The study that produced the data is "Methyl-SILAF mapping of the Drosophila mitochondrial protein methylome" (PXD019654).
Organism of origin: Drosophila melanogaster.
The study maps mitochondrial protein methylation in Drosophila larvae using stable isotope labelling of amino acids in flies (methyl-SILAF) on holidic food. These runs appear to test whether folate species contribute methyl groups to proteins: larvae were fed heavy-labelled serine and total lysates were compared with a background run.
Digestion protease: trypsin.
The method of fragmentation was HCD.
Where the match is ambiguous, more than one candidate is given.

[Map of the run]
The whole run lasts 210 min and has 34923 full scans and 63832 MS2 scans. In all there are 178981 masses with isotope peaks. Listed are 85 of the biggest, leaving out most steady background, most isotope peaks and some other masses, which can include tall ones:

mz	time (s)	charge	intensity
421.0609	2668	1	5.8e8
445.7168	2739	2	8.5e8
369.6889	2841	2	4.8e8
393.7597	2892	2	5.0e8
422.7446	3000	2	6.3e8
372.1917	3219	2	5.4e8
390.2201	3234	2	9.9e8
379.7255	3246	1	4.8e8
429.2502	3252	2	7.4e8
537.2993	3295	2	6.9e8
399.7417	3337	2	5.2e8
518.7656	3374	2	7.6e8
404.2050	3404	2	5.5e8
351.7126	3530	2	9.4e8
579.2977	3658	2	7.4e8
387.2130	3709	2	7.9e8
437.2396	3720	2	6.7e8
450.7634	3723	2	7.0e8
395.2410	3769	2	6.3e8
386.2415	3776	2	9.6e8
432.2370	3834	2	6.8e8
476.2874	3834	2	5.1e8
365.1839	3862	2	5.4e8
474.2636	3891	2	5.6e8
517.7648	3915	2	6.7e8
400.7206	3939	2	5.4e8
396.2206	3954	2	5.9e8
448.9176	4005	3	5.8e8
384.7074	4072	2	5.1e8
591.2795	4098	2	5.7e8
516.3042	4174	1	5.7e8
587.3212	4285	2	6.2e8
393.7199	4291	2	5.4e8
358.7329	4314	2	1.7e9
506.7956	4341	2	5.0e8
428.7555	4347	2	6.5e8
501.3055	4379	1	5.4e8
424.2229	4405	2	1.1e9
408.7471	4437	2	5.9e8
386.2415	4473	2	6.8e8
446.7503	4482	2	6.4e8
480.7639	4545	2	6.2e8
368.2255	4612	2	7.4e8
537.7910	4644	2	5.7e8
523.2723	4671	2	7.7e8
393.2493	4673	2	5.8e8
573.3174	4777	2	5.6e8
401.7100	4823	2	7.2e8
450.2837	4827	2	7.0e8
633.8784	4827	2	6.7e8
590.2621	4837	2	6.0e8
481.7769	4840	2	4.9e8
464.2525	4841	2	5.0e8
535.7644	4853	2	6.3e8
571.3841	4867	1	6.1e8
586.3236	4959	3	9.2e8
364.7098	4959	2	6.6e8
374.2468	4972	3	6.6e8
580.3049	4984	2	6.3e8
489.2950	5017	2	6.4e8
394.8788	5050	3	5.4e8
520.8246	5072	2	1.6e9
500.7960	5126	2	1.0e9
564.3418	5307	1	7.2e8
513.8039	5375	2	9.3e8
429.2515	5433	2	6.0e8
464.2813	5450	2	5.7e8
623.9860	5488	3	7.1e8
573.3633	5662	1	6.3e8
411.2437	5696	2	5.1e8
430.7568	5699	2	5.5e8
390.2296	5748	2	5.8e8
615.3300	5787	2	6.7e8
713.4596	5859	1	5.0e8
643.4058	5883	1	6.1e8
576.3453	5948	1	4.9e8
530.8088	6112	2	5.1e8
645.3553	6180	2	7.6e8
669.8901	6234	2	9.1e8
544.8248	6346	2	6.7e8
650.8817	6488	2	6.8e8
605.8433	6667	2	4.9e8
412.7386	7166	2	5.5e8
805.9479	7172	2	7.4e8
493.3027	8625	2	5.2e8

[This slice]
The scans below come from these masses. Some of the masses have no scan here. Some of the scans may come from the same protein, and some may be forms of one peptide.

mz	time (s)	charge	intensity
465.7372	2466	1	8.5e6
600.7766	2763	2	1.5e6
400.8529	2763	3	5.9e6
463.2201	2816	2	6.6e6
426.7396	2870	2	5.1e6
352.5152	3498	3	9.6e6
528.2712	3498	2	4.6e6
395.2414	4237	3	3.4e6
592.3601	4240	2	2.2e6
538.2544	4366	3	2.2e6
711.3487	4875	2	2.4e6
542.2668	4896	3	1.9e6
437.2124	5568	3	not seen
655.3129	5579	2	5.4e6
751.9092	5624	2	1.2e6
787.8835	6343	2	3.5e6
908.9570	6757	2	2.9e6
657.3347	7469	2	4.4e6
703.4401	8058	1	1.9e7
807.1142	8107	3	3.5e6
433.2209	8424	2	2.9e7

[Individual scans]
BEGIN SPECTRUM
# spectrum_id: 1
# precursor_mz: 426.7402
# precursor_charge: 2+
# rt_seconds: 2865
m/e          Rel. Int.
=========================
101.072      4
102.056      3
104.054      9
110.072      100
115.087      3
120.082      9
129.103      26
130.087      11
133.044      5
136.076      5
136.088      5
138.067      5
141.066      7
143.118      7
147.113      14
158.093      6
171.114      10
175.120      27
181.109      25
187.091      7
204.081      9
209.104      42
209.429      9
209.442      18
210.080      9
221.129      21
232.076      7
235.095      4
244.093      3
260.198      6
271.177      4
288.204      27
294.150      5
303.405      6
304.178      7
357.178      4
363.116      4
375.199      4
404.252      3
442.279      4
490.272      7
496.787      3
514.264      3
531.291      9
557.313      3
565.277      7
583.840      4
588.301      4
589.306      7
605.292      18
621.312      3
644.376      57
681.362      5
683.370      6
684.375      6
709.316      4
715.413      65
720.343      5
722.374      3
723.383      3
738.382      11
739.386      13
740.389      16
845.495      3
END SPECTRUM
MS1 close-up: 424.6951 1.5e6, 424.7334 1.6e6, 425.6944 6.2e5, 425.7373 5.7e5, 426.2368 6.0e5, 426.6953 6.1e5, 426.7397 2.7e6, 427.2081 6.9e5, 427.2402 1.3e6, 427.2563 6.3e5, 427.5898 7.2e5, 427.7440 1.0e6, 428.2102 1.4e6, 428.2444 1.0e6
Annotation: 175.12 -> y1 | 288.20 -> y2 | 531.29 -> y4 | 644.38 -> y5 | 715.41 -> y6 | 209.10 -> b2 | 565.28 -> b5 | 158.09 -> y1-NH3 | 271.18 -> y2-NH3 | 514.26 -> y4-NH3 | 304.18 -> b3-H2O | 181.11 -> a2 | 244.09 -> int NE | 357.18 -> int LNE | 102.06 -> Imm-E | 110.07 -> Imm-H
What it could be: {"HALNEIR": 0.98}

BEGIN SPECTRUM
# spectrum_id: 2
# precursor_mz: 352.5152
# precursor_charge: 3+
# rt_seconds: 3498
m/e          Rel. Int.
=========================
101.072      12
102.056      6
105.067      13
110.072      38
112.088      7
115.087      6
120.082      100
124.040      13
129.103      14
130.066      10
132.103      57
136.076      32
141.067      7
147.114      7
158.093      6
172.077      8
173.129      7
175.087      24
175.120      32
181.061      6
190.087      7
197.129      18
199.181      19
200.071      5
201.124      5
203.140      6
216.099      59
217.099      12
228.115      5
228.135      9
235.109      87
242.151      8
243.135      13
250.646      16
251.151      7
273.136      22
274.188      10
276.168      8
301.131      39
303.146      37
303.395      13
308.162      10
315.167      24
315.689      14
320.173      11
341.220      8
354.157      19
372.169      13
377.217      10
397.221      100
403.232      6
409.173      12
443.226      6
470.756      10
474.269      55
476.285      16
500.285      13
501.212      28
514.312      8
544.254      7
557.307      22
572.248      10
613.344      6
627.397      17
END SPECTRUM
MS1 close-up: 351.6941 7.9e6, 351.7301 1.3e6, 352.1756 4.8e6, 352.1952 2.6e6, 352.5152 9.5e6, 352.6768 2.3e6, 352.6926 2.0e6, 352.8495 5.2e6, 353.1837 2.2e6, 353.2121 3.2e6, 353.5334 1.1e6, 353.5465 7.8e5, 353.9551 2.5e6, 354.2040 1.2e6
Annotation: 175.12 -> y1 | 276.17 -> y2 | 377.22 -> y3 | 474.27 -> y4 | 315.69 -> y5^2+ | 397.22 -> y6^2+ | 470.76 -> y7^2+ | 158.09 -> y1-NH3 | 613.34 -> y5-NH3 | 235.11 -> a2 | 112.09 -> Imm-R-NH3 | 120.08 -> Imm-F | 136.08 -> Imm-Y
What it could be: {"DFYRPTTR": 0.99}

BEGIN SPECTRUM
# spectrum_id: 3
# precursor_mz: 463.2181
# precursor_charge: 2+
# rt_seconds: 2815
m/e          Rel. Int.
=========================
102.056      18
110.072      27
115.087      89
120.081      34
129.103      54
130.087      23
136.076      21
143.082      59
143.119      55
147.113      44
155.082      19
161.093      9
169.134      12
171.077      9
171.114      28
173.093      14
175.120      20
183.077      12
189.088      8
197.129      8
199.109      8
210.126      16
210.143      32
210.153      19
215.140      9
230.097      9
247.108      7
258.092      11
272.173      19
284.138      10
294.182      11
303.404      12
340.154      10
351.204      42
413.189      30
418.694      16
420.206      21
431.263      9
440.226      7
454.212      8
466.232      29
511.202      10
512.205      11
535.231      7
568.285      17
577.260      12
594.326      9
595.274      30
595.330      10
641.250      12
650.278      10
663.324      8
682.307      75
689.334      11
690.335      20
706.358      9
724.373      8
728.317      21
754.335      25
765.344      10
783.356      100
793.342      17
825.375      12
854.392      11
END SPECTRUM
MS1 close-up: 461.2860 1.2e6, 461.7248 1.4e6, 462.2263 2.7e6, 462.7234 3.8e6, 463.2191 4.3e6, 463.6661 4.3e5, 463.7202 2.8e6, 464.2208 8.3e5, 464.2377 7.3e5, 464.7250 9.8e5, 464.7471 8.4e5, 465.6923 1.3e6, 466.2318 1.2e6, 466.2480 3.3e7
Annotation: 147.11 -> y1 | 294.18 -> y2 | 351.20 -> y3 | 466.23 -> y4 | 595.27 -> y5 | 682.31 -> y6 | 783.36 -> y7 | 854.39 -> y8 | 143.08 -> b2 | 129.10 -> y1-H2O | 130.09 -> y1-NH3 | 577.26 -> y5-H2O | 765.34 -> y7-H2O | 418.69 -> y8-H2O^2+ | 115.09 -> a2 | 454.21 -> precursor-H2O^2+ | 155.08 -> int AT-H2O | 161.09 -> int TS-CO | 171.08 -> int TS-H2O | 173.09 -> int AT | 189.09 -> int TS | 102.06 -> Imm-E | 120.08 -> Imm-F
What it could be: {"AATSEDGFK": 0.99}

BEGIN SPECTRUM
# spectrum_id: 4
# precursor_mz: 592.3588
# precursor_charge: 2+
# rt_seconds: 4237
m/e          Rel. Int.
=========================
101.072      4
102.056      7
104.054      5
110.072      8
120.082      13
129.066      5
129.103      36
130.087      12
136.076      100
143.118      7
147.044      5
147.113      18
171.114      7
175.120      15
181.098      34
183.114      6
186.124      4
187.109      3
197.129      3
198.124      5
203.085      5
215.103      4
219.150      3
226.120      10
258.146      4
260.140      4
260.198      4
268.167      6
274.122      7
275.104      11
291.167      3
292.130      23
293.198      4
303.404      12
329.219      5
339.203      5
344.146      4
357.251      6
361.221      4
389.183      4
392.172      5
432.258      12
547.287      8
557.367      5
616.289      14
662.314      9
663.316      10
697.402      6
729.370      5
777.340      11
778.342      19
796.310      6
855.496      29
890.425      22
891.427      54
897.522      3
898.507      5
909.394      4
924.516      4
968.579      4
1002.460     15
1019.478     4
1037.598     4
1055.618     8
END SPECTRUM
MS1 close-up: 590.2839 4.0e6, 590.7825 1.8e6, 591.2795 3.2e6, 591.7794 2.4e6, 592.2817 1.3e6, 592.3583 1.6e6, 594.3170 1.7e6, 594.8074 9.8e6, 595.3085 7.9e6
Annotation: 147.11 -> y1 | 260.20 -> y2 | 557.37 -> y5 | 855.50 -> y8 | 968.58 -> y9 | 1055.62 -> y10 | 329.22 -> b3 | 924.52 -> b9 | 1037.60 -> b10 | 129.10 -> y1-H2O | 130.09 -> y1-NH3 | 198.12 -> b2-H2O
What it could be: {"KSLPNSPSLLK": 0.90}

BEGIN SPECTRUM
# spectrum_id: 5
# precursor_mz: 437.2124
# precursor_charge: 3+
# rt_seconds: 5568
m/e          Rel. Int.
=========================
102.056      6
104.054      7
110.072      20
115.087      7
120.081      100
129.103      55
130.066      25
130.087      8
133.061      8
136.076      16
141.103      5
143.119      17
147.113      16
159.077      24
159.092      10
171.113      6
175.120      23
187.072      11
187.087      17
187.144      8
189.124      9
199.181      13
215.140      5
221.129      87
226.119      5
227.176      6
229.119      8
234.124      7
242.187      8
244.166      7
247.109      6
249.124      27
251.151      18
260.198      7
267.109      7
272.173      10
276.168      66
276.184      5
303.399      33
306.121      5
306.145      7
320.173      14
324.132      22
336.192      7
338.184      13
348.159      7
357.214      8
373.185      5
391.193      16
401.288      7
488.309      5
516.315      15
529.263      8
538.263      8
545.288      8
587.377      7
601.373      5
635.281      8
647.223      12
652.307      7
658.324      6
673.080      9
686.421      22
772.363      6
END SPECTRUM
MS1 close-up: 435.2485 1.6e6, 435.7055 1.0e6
Annotation: 175.12 -> y1 | 276.17 -> y2 | 391.19 -> y3 | 538.26 -> y4 | 652.31 -> y5 | 242.19 -> b2 | 357.21 -> b3 | 658.32 -> b5 | 772.36 -> b6 | 373.19 -> y3-H2O | 635.28 -> y5-NH3 | 120.08 -> Imm-F | 159.09 -> Imm-W
What it could be: {"KLDWDNFDTR": 0.99}

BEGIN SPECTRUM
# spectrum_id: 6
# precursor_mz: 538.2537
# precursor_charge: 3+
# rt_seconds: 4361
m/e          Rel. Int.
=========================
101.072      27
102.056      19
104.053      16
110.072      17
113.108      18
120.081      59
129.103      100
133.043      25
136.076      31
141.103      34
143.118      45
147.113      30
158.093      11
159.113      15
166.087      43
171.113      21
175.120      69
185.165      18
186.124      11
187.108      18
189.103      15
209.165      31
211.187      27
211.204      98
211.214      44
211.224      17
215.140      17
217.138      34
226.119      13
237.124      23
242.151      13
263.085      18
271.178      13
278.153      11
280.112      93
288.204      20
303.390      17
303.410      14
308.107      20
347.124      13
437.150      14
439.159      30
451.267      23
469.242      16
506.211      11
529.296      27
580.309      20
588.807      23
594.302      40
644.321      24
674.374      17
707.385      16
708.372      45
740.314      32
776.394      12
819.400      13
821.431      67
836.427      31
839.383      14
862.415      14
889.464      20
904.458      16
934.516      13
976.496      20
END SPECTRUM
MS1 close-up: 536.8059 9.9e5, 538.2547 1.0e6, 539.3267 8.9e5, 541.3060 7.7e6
Annotation: 175.12 -> y1 | 288.20 -> y2 | 451.27 -> y3 | 580.31 -> y4 | 708.37 -> y5 | 836.43 -> y6 | 588.81 -> y9^2+ | 308.11 -> b2 | 437.15 -> b3 | 158.09 -> y1-NH3 | 271.18 -> y2-NH3 | 819.40 -> y6-NH3 | 644.32 -> y10-H2O^2+ | 133.04 -> a1 | 280.11 -> a2 | 469.24 -> int PDKQ | 101.07 -> Imm-Q | 102.06 -> Imm-E | 120.08 -> Imm-F | 136.08 -> Imm-Y
What it could be: {"C(cam)FEPDKQQEYLR": 0.99}

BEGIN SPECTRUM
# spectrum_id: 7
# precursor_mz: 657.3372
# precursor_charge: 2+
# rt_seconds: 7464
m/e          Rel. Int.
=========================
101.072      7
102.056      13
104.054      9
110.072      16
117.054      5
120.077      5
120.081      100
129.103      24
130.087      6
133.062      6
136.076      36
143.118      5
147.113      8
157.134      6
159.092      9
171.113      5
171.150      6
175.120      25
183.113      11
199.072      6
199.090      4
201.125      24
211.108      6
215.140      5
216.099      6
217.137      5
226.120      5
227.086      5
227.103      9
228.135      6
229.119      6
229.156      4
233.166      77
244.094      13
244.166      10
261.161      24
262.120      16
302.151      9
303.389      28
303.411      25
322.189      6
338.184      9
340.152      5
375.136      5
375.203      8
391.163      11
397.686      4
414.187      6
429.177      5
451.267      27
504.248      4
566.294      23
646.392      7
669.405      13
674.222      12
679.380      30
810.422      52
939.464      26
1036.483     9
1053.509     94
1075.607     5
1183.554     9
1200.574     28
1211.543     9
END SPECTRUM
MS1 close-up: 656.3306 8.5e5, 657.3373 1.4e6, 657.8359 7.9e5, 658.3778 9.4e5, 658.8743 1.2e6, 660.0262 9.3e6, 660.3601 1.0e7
Annotation: 175.12 -> y1 | 338.18 -> y2 | 451.27 -> y3 | 566.29 -> y4 | 679.38 -> y5 | 810.42 -> y6 | 939.46 -> y7 | 1053.51 -> y8 | 1200.57 -> y9 | 261.16 -> b2 | 375.20 -> b3 | 504.25 -> b4 | 1036.48 -> y8-NH3 | 1183.55 -> y9-NH3 | 233.17 -> a2 | 201.13 -> int LD-CO | 216.10 -> int NE-CO | 229.12 -> int LD | 244.09 -> int NE | 262.12 -> int FN | 375.14 -> int NEM | 391.16 -> int FNE | 102.06 -> Imm-E | 104.05 -> Imm-M | 120.08 -> Imm-F | 136.08 -> Imm-Y
What it could be: {"IFNEMLDLYR": 0.99}

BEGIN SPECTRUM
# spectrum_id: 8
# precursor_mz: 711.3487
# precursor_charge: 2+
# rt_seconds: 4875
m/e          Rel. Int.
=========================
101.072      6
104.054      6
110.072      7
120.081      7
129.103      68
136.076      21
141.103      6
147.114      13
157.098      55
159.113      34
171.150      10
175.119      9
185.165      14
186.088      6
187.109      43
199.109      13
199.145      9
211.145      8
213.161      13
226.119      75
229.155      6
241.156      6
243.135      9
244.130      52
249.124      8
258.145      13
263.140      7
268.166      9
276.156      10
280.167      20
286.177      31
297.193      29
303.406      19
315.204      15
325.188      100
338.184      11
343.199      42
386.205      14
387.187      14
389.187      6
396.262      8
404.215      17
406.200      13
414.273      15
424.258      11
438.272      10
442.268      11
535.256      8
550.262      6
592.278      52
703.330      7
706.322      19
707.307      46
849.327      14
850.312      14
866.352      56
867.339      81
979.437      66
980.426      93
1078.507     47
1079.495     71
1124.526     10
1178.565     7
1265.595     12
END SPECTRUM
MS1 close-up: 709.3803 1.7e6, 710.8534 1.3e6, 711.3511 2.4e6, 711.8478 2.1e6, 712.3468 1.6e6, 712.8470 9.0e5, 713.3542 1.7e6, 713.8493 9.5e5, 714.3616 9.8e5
Annotation: no assignments
What it could be: none found

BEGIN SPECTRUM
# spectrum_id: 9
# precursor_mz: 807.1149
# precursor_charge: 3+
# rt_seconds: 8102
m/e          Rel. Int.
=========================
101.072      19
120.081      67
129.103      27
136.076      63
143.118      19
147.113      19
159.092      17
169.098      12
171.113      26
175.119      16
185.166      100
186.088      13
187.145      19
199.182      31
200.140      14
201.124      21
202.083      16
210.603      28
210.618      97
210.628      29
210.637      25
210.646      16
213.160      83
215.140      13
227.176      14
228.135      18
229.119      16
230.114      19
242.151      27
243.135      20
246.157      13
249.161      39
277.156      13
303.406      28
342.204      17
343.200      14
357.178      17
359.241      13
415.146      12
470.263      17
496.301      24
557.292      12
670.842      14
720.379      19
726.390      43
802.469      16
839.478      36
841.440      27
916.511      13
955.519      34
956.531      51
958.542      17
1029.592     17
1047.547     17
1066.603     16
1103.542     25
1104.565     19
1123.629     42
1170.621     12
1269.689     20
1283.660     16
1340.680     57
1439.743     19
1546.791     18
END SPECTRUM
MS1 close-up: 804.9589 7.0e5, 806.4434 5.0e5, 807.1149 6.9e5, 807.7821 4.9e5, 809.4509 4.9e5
Annotation: 175.12 -> y1 | 246.16 -> y2 | 359.24 -> y3 | 496.30 -> y4 | 726.39 -> y6 | 839.48 -> y7 | 1066.60 -> y10 | 1123.63 -> y11 | 1283.66 -> y12 | 1340.68 -> y13 | 670.84 -> y13^2+ | 1439.74 -> y14 | 720.38 -> y14^2+ | 841.44 -> y16^2+ | 1047.55 -> y20^2+ | 213.16 -> b2 | 185.17 -> a2 | 228.14 -> int GGL | 342.20 -> int LEV | 470.26 -> int NILE | 101.07 -> Imm-Q
What it could be: {"VLLGQNILEVGC(cam)GGGLLTEHLAR": 0.99}

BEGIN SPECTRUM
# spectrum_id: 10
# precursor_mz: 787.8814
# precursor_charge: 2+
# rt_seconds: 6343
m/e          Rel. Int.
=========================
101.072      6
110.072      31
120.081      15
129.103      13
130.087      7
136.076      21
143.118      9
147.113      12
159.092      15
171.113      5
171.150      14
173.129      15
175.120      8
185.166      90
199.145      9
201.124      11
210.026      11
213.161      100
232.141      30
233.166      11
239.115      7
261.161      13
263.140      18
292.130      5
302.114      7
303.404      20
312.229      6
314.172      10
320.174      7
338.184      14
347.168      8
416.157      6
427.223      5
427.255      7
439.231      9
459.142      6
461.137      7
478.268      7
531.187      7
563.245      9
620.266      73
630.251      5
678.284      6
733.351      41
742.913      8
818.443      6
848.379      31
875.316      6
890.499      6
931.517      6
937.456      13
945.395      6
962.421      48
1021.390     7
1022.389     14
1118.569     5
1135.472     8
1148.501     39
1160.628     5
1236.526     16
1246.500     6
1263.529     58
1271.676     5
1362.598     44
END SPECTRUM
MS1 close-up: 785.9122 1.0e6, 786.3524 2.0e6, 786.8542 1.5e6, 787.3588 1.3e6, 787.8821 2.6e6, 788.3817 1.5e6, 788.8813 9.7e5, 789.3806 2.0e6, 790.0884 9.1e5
Annotation: 175.12 -> y1 | 232.14 -> y2 | 347.17 -> y3 | 563.25 -> y5 | 620.27 -> y6 | 733.35 -> y7 | 848.38 -> y8 | 962.42 -> y9 | 1148.50 -> y10 | 1263.53 -> y11 | 1362.60 -> y12 | 213.16 -> b2 | 312.23 -> b3 | 427.26 -> b4 | 945.40 -> y9-NH3 | 1246.50 -> y11-NH3 | 185.17 -> a2 | 143.12 -> int IG-CO | 171.11 -> int IG | 171.15 -> int VV-CO | 199.15 -> int VV | 302.11 -> int DW | 314.17 -> int VVD | 416.16 -> int DWN | 531.19 -> int DWND | 159.09 -> Imm-W
What it could be: {"IVVDWNDIGSEDGR": 0.99}

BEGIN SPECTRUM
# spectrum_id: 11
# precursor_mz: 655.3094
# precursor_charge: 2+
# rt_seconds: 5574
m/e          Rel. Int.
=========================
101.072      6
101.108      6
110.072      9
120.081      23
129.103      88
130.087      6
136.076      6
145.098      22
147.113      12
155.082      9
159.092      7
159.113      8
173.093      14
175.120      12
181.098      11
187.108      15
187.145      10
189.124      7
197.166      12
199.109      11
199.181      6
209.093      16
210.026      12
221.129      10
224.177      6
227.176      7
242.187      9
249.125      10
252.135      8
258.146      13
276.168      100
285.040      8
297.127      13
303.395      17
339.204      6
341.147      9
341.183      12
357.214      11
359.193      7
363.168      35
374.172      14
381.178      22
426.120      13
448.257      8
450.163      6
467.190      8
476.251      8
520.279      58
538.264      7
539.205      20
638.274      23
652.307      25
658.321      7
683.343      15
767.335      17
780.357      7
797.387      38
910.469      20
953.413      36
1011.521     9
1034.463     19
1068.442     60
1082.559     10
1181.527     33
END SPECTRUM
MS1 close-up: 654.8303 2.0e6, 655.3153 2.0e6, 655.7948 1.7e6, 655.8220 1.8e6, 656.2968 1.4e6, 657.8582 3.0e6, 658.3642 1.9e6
Same neutral mass as scan 5, in a different charge state and at about the same time. Shared peaks include scan 5's b2, b3, b5, y1, y2, y4 and y5.
Annotation: 175.12 -> y1 | 276.17 -> y2 | 538.26 -> y4 | 652.31 -> y5 | 767.34 -> y6 | 953.41 -> y7 | 1068.44 -> y8 | 1181.53 -> y9 | 242.19 -> b2 | 357.21 -> b3 | 658.32 -> b5 | 1034.46 -> b8 | 374.17 -> y3-NH3 | 224.18 -> b2-H2O | 339.20 -> b3-H2O | 101.11 -> a1 | 120.08 -> Imm-F | 159.09 -> Imm-W
What it could be: {"KLDWDNFDTR": 0.90}

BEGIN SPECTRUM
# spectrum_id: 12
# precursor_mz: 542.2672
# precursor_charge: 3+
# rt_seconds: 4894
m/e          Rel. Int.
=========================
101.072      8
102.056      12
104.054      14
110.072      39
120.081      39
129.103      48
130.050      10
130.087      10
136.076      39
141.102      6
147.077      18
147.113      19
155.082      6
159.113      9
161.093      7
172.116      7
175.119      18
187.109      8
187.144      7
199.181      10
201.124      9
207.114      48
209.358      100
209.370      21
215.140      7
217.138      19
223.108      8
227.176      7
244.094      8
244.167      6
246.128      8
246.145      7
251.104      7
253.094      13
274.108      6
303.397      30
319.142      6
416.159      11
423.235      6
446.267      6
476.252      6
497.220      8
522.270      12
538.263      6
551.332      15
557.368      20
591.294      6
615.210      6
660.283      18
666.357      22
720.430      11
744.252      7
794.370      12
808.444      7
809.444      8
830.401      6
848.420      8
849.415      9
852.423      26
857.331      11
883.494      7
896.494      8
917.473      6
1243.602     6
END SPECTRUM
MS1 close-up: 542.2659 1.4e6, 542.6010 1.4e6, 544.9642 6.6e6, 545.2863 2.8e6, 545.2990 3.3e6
Annotation: 147.11 -> y1 | 551.33 -> y4 | 666.36 -> y5 | 852.42 -> y7 | 1243.60 -> y10 | 497.22 -> b4 | 660.28 -> b5 | 129.10 -> y1-H2O | 130.09 -> y1-NH3 | 217.14 -> a2 | 416.16 -> int HDY | 102.06 -> Imm-E | 104.05 -> Imm-M | 110.07 -> Imm-H | 120.08 -> Imm-F | 136.08 -> Imm-Y
What it could be: {"MLHDYIGEDTFRK": 0.99}

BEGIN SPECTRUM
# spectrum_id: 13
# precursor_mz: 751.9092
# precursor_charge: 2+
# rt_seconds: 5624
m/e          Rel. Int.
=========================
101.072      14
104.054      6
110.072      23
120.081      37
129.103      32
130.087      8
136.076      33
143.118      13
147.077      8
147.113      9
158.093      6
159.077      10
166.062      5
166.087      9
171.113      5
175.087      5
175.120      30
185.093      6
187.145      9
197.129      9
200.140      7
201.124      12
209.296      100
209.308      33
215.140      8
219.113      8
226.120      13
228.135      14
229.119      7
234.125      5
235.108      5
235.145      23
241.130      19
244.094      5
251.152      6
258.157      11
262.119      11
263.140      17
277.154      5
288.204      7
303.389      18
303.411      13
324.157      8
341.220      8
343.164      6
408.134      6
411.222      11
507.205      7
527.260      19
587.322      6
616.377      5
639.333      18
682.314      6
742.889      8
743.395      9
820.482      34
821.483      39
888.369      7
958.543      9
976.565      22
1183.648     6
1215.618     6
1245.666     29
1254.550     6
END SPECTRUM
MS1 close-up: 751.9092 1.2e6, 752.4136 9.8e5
Annotation: 175.12 -> y1 | 288.20 -> y2 | 976.57 -> y8 | 1245.67 -> y11 | 258.16 -> b2 | 527.26 -> b5 | 1215.62 -> b11 | 158.09 -> y1-NH3 | 958.54 -> y8-H2O | 241.13 -> b2-NH3 | 743.40 -> precursor-NH3^2+ | 120.08 -> Imm-F
What it could be: {"TRPGDVLTFNNIR": 0.90}

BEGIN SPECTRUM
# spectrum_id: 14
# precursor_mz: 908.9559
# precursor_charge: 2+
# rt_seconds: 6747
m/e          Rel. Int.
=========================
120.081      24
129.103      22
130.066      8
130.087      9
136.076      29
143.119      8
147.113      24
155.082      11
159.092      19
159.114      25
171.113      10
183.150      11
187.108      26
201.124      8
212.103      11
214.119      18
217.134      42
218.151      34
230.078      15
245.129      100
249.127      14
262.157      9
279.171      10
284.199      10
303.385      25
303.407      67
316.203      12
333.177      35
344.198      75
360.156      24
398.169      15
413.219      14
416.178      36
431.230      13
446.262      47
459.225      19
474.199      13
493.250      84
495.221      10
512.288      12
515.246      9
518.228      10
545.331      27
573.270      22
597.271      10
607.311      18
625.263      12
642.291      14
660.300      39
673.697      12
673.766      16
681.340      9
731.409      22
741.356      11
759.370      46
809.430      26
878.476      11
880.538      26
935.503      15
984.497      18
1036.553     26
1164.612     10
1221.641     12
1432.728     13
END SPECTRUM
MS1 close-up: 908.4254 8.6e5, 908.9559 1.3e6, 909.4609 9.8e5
Annotation: 147.11 -> y1 | 218.15 -> y2 | 333.18 -> y3 | 446.26 -> y4 | 545.33 -> y5 | 731.41 -> y6 | 878.48 -> y7 | 935.50 -> y8 | 1036.55 -> y9 | 1164.61 -> y10 | 1221.64 -> y11 | 1432.73 -> y13 | 214.12 -> b2 | 129.10 -> y1-H2O | 130.09 -> y1-NH3 | 201.12 -> y2-NH3 | 120.08 -> Imm-F | 159.09 -> Imm-W
What it could be: {"VNNGPNGQTGFWVIDAK": 0.99}

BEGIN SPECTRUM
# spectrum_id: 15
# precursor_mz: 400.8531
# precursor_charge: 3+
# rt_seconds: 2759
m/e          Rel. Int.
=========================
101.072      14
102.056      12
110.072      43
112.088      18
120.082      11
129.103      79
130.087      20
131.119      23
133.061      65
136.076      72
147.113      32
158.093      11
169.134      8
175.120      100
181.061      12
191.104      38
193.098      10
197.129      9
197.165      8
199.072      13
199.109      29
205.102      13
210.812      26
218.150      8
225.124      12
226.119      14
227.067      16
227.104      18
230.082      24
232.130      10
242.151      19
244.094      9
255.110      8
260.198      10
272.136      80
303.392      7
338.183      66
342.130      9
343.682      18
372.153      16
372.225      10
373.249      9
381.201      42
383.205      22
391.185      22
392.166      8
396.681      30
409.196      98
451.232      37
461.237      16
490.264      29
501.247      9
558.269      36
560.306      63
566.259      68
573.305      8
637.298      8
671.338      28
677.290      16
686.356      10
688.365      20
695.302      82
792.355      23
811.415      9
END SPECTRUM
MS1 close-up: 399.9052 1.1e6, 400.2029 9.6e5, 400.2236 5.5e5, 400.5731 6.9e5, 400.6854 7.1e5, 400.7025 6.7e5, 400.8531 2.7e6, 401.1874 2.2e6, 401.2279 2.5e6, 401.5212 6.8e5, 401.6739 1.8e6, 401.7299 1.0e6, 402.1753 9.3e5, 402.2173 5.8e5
Annotation: 175.12 -> y1 | 451.23 -> y3 | 226.12 -> y3^2+ | 566.26 -> y4 | 695.30 -> y5 | 792.36 -> y6 | 396.68 -> y6^2+ | 272.14 -> b2 | 409.20 -> b3 | 205.10 -> b3^2+ | 158.09 -> y1-NH3 | 677.29 -> y5-H2O | 255.11 -> b2-NH3 | 391.19 -> b3-H2O | 392.17 -> b3-NH3 | 381.20 -> a3 | 199.11 -> int PE-CO | 227.10 -> int PE | 342.13 -> int PED | 102.06 -> Imm-E | 110.07 -> Imm-H | 112.09 -> Imm-R-NH3 | 120.08 -> Imm-F
What it could be: {"RDHPEDFER": 0.99}

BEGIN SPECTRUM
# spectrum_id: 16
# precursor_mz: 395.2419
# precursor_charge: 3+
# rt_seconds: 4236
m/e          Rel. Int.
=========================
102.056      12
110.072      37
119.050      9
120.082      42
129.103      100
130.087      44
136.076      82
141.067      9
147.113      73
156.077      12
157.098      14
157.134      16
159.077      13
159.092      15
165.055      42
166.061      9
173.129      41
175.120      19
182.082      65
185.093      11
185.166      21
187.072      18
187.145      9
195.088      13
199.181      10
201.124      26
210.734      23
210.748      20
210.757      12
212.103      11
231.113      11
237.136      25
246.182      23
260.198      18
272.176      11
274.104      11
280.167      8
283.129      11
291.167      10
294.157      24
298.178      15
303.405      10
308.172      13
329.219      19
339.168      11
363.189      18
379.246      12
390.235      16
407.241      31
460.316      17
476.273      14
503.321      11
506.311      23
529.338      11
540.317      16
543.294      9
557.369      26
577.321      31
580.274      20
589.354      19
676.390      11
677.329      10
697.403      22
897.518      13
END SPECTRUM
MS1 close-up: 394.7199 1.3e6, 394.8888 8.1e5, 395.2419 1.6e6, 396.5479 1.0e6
The same neutral mass as scan 4, in a different charge state and at about the same time. The peaks in common include that scan's b3, y1, y2 and y5.
Annotation: 147.11 -> y1 | 260.20 -> y2 | 187.15 -> y3^2+ | 460.32 -> y4 | 557.37 -> y5 | 329.22 -> b3 | 540.32 -> b5 | 129.10 -> y1-H2O | 130.09 -> y1-NH3
What it could be: {"KSLPNSPSLLK": 0.99}

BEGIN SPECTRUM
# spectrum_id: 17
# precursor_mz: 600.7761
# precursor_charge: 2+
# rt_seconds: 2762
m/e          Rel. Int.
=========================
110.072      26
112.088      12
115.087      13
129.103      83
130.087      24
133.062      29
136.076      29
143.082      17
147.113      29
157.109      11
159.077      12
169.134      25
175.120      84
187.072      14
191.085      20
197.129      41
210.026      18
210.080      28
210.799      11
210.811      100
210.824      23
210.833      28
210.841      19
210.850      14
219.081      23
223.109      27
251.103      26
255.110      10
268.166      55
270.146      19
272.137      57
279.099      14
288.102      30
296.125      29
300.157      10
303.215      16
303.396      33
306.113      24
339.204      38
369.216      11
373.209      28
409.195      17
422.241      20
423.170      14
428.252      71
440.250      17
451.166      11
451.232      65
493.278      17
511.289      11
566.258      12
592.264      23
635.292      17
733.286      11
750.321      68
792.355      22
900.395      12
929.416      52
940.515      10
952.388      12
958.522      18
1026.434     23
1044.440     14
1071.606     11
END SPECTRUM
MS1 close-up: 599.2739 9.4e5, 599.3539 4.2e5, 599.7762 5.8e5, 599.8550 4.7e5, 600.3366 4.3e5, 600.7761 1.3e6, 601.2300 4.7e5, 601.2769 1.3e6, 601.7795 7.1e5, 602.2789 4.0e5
Same neutral mass as scan 15, in a different charge state and at about the same time. Recurring here: scan 15's b2, b3, y1, y3, y4 and y6.
Annotation: 175.12 -> y1 | 451.23 -> y3 | 566.26 -> y4 | 792.36 -> y6 | 929.42 -> y7 | 1044.44 -> y8 | 272.14 -> b2 | 409.20 -> b3 | 635.29 -> b5 | 750.32 -> b6 | 1026.43 -> b8 | 157.11 -> y1-H2O | 255.11 -> b2-NH3 | 592.26 -> precursor-NH3^2+ | 110.07 -> Imm-H | 112.09 -> Imm-R-NH3
What it could be: {"RDHPEDFER": 0.99}

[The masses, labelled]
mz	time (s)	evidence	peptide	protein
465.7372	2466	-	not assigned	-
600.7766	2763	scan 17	RDHPEDFER	IP11337p (Q4V6I6)
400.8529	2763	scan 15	RDHPEDFER	IP11337p (Q4V6I6)
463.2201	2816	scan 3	AATSEDGFK	ScpX
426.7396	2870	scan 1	HALNEIR	Coq3
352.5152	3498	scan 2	DFYRPTTR	IP11337p (Q4V6I6)
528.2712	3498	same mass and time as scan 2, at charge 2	DFYRPTTR	IP11337p (Q4V6I6)
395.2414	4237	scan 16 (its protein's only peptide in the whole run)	KSLPNSPSLLK	Aralar (or a close relative) (rests on one peptide)
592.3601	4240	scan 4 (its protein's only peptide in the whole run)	KSLPNSPSLLK	Aralar (or a close relative) (rests on one peptide)
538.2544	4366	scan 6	C(cam)FEPDKQQEYLR	IP11337p (Q4V6I6)
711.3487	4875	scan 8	not assigned	-
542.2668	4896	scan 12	MLHDYIGEDTFRK	Psa-RC
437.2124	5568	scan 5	KLDWDNFDTR	IP11337p (Q4V6I6)
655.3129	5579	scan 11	KLDWDNFDTR	IP11337p (Q4V6I6)
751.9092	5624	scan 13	TRPGDVLTFNNIR	IP11337p (Q4V6I6)
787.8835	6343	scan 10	IVVDWNDIGSEDGR	IP11337p (Q4V6I6)
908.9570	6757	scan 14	VNNGPNGQTGFWVIDAK	ScpX
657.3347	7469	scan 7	IFNEMLDLYR	Psa-RC
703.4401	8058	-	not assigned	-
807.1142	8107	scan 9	VLLGQNILEVGC(cam)GGGLLTEHLAR	Coq3
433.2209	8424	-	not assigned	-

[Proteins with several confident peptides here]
- Scans 1 and 9: 2 peptides of SD02225p (Coq3, Q95R84). These scans cover residues 5-11 and 35-57 of its 252 residues.
- Scans 2, 5, 6, 10, 11, 13, 15 and 17: 6 peptides of IP11337p (CG5321, Q4V6I6). These scans cover residues 80-89, 125-144, 277-285, 289-302 and 365-377 of its 421 residues.
- Scans 3 and 14: 2 peptides of Sterol carrier protein 2 (ScpX, Q9VJ43). These scans cover residues 415-423 and 454-470 of its 544 residues.
- Scans 7 and 12: 2 peptides of Puromycin-sensitive aminopeptidase (Psa-RC, E8NH92). These scans cover residues 610-622 and 922-931 of its 1075 residues.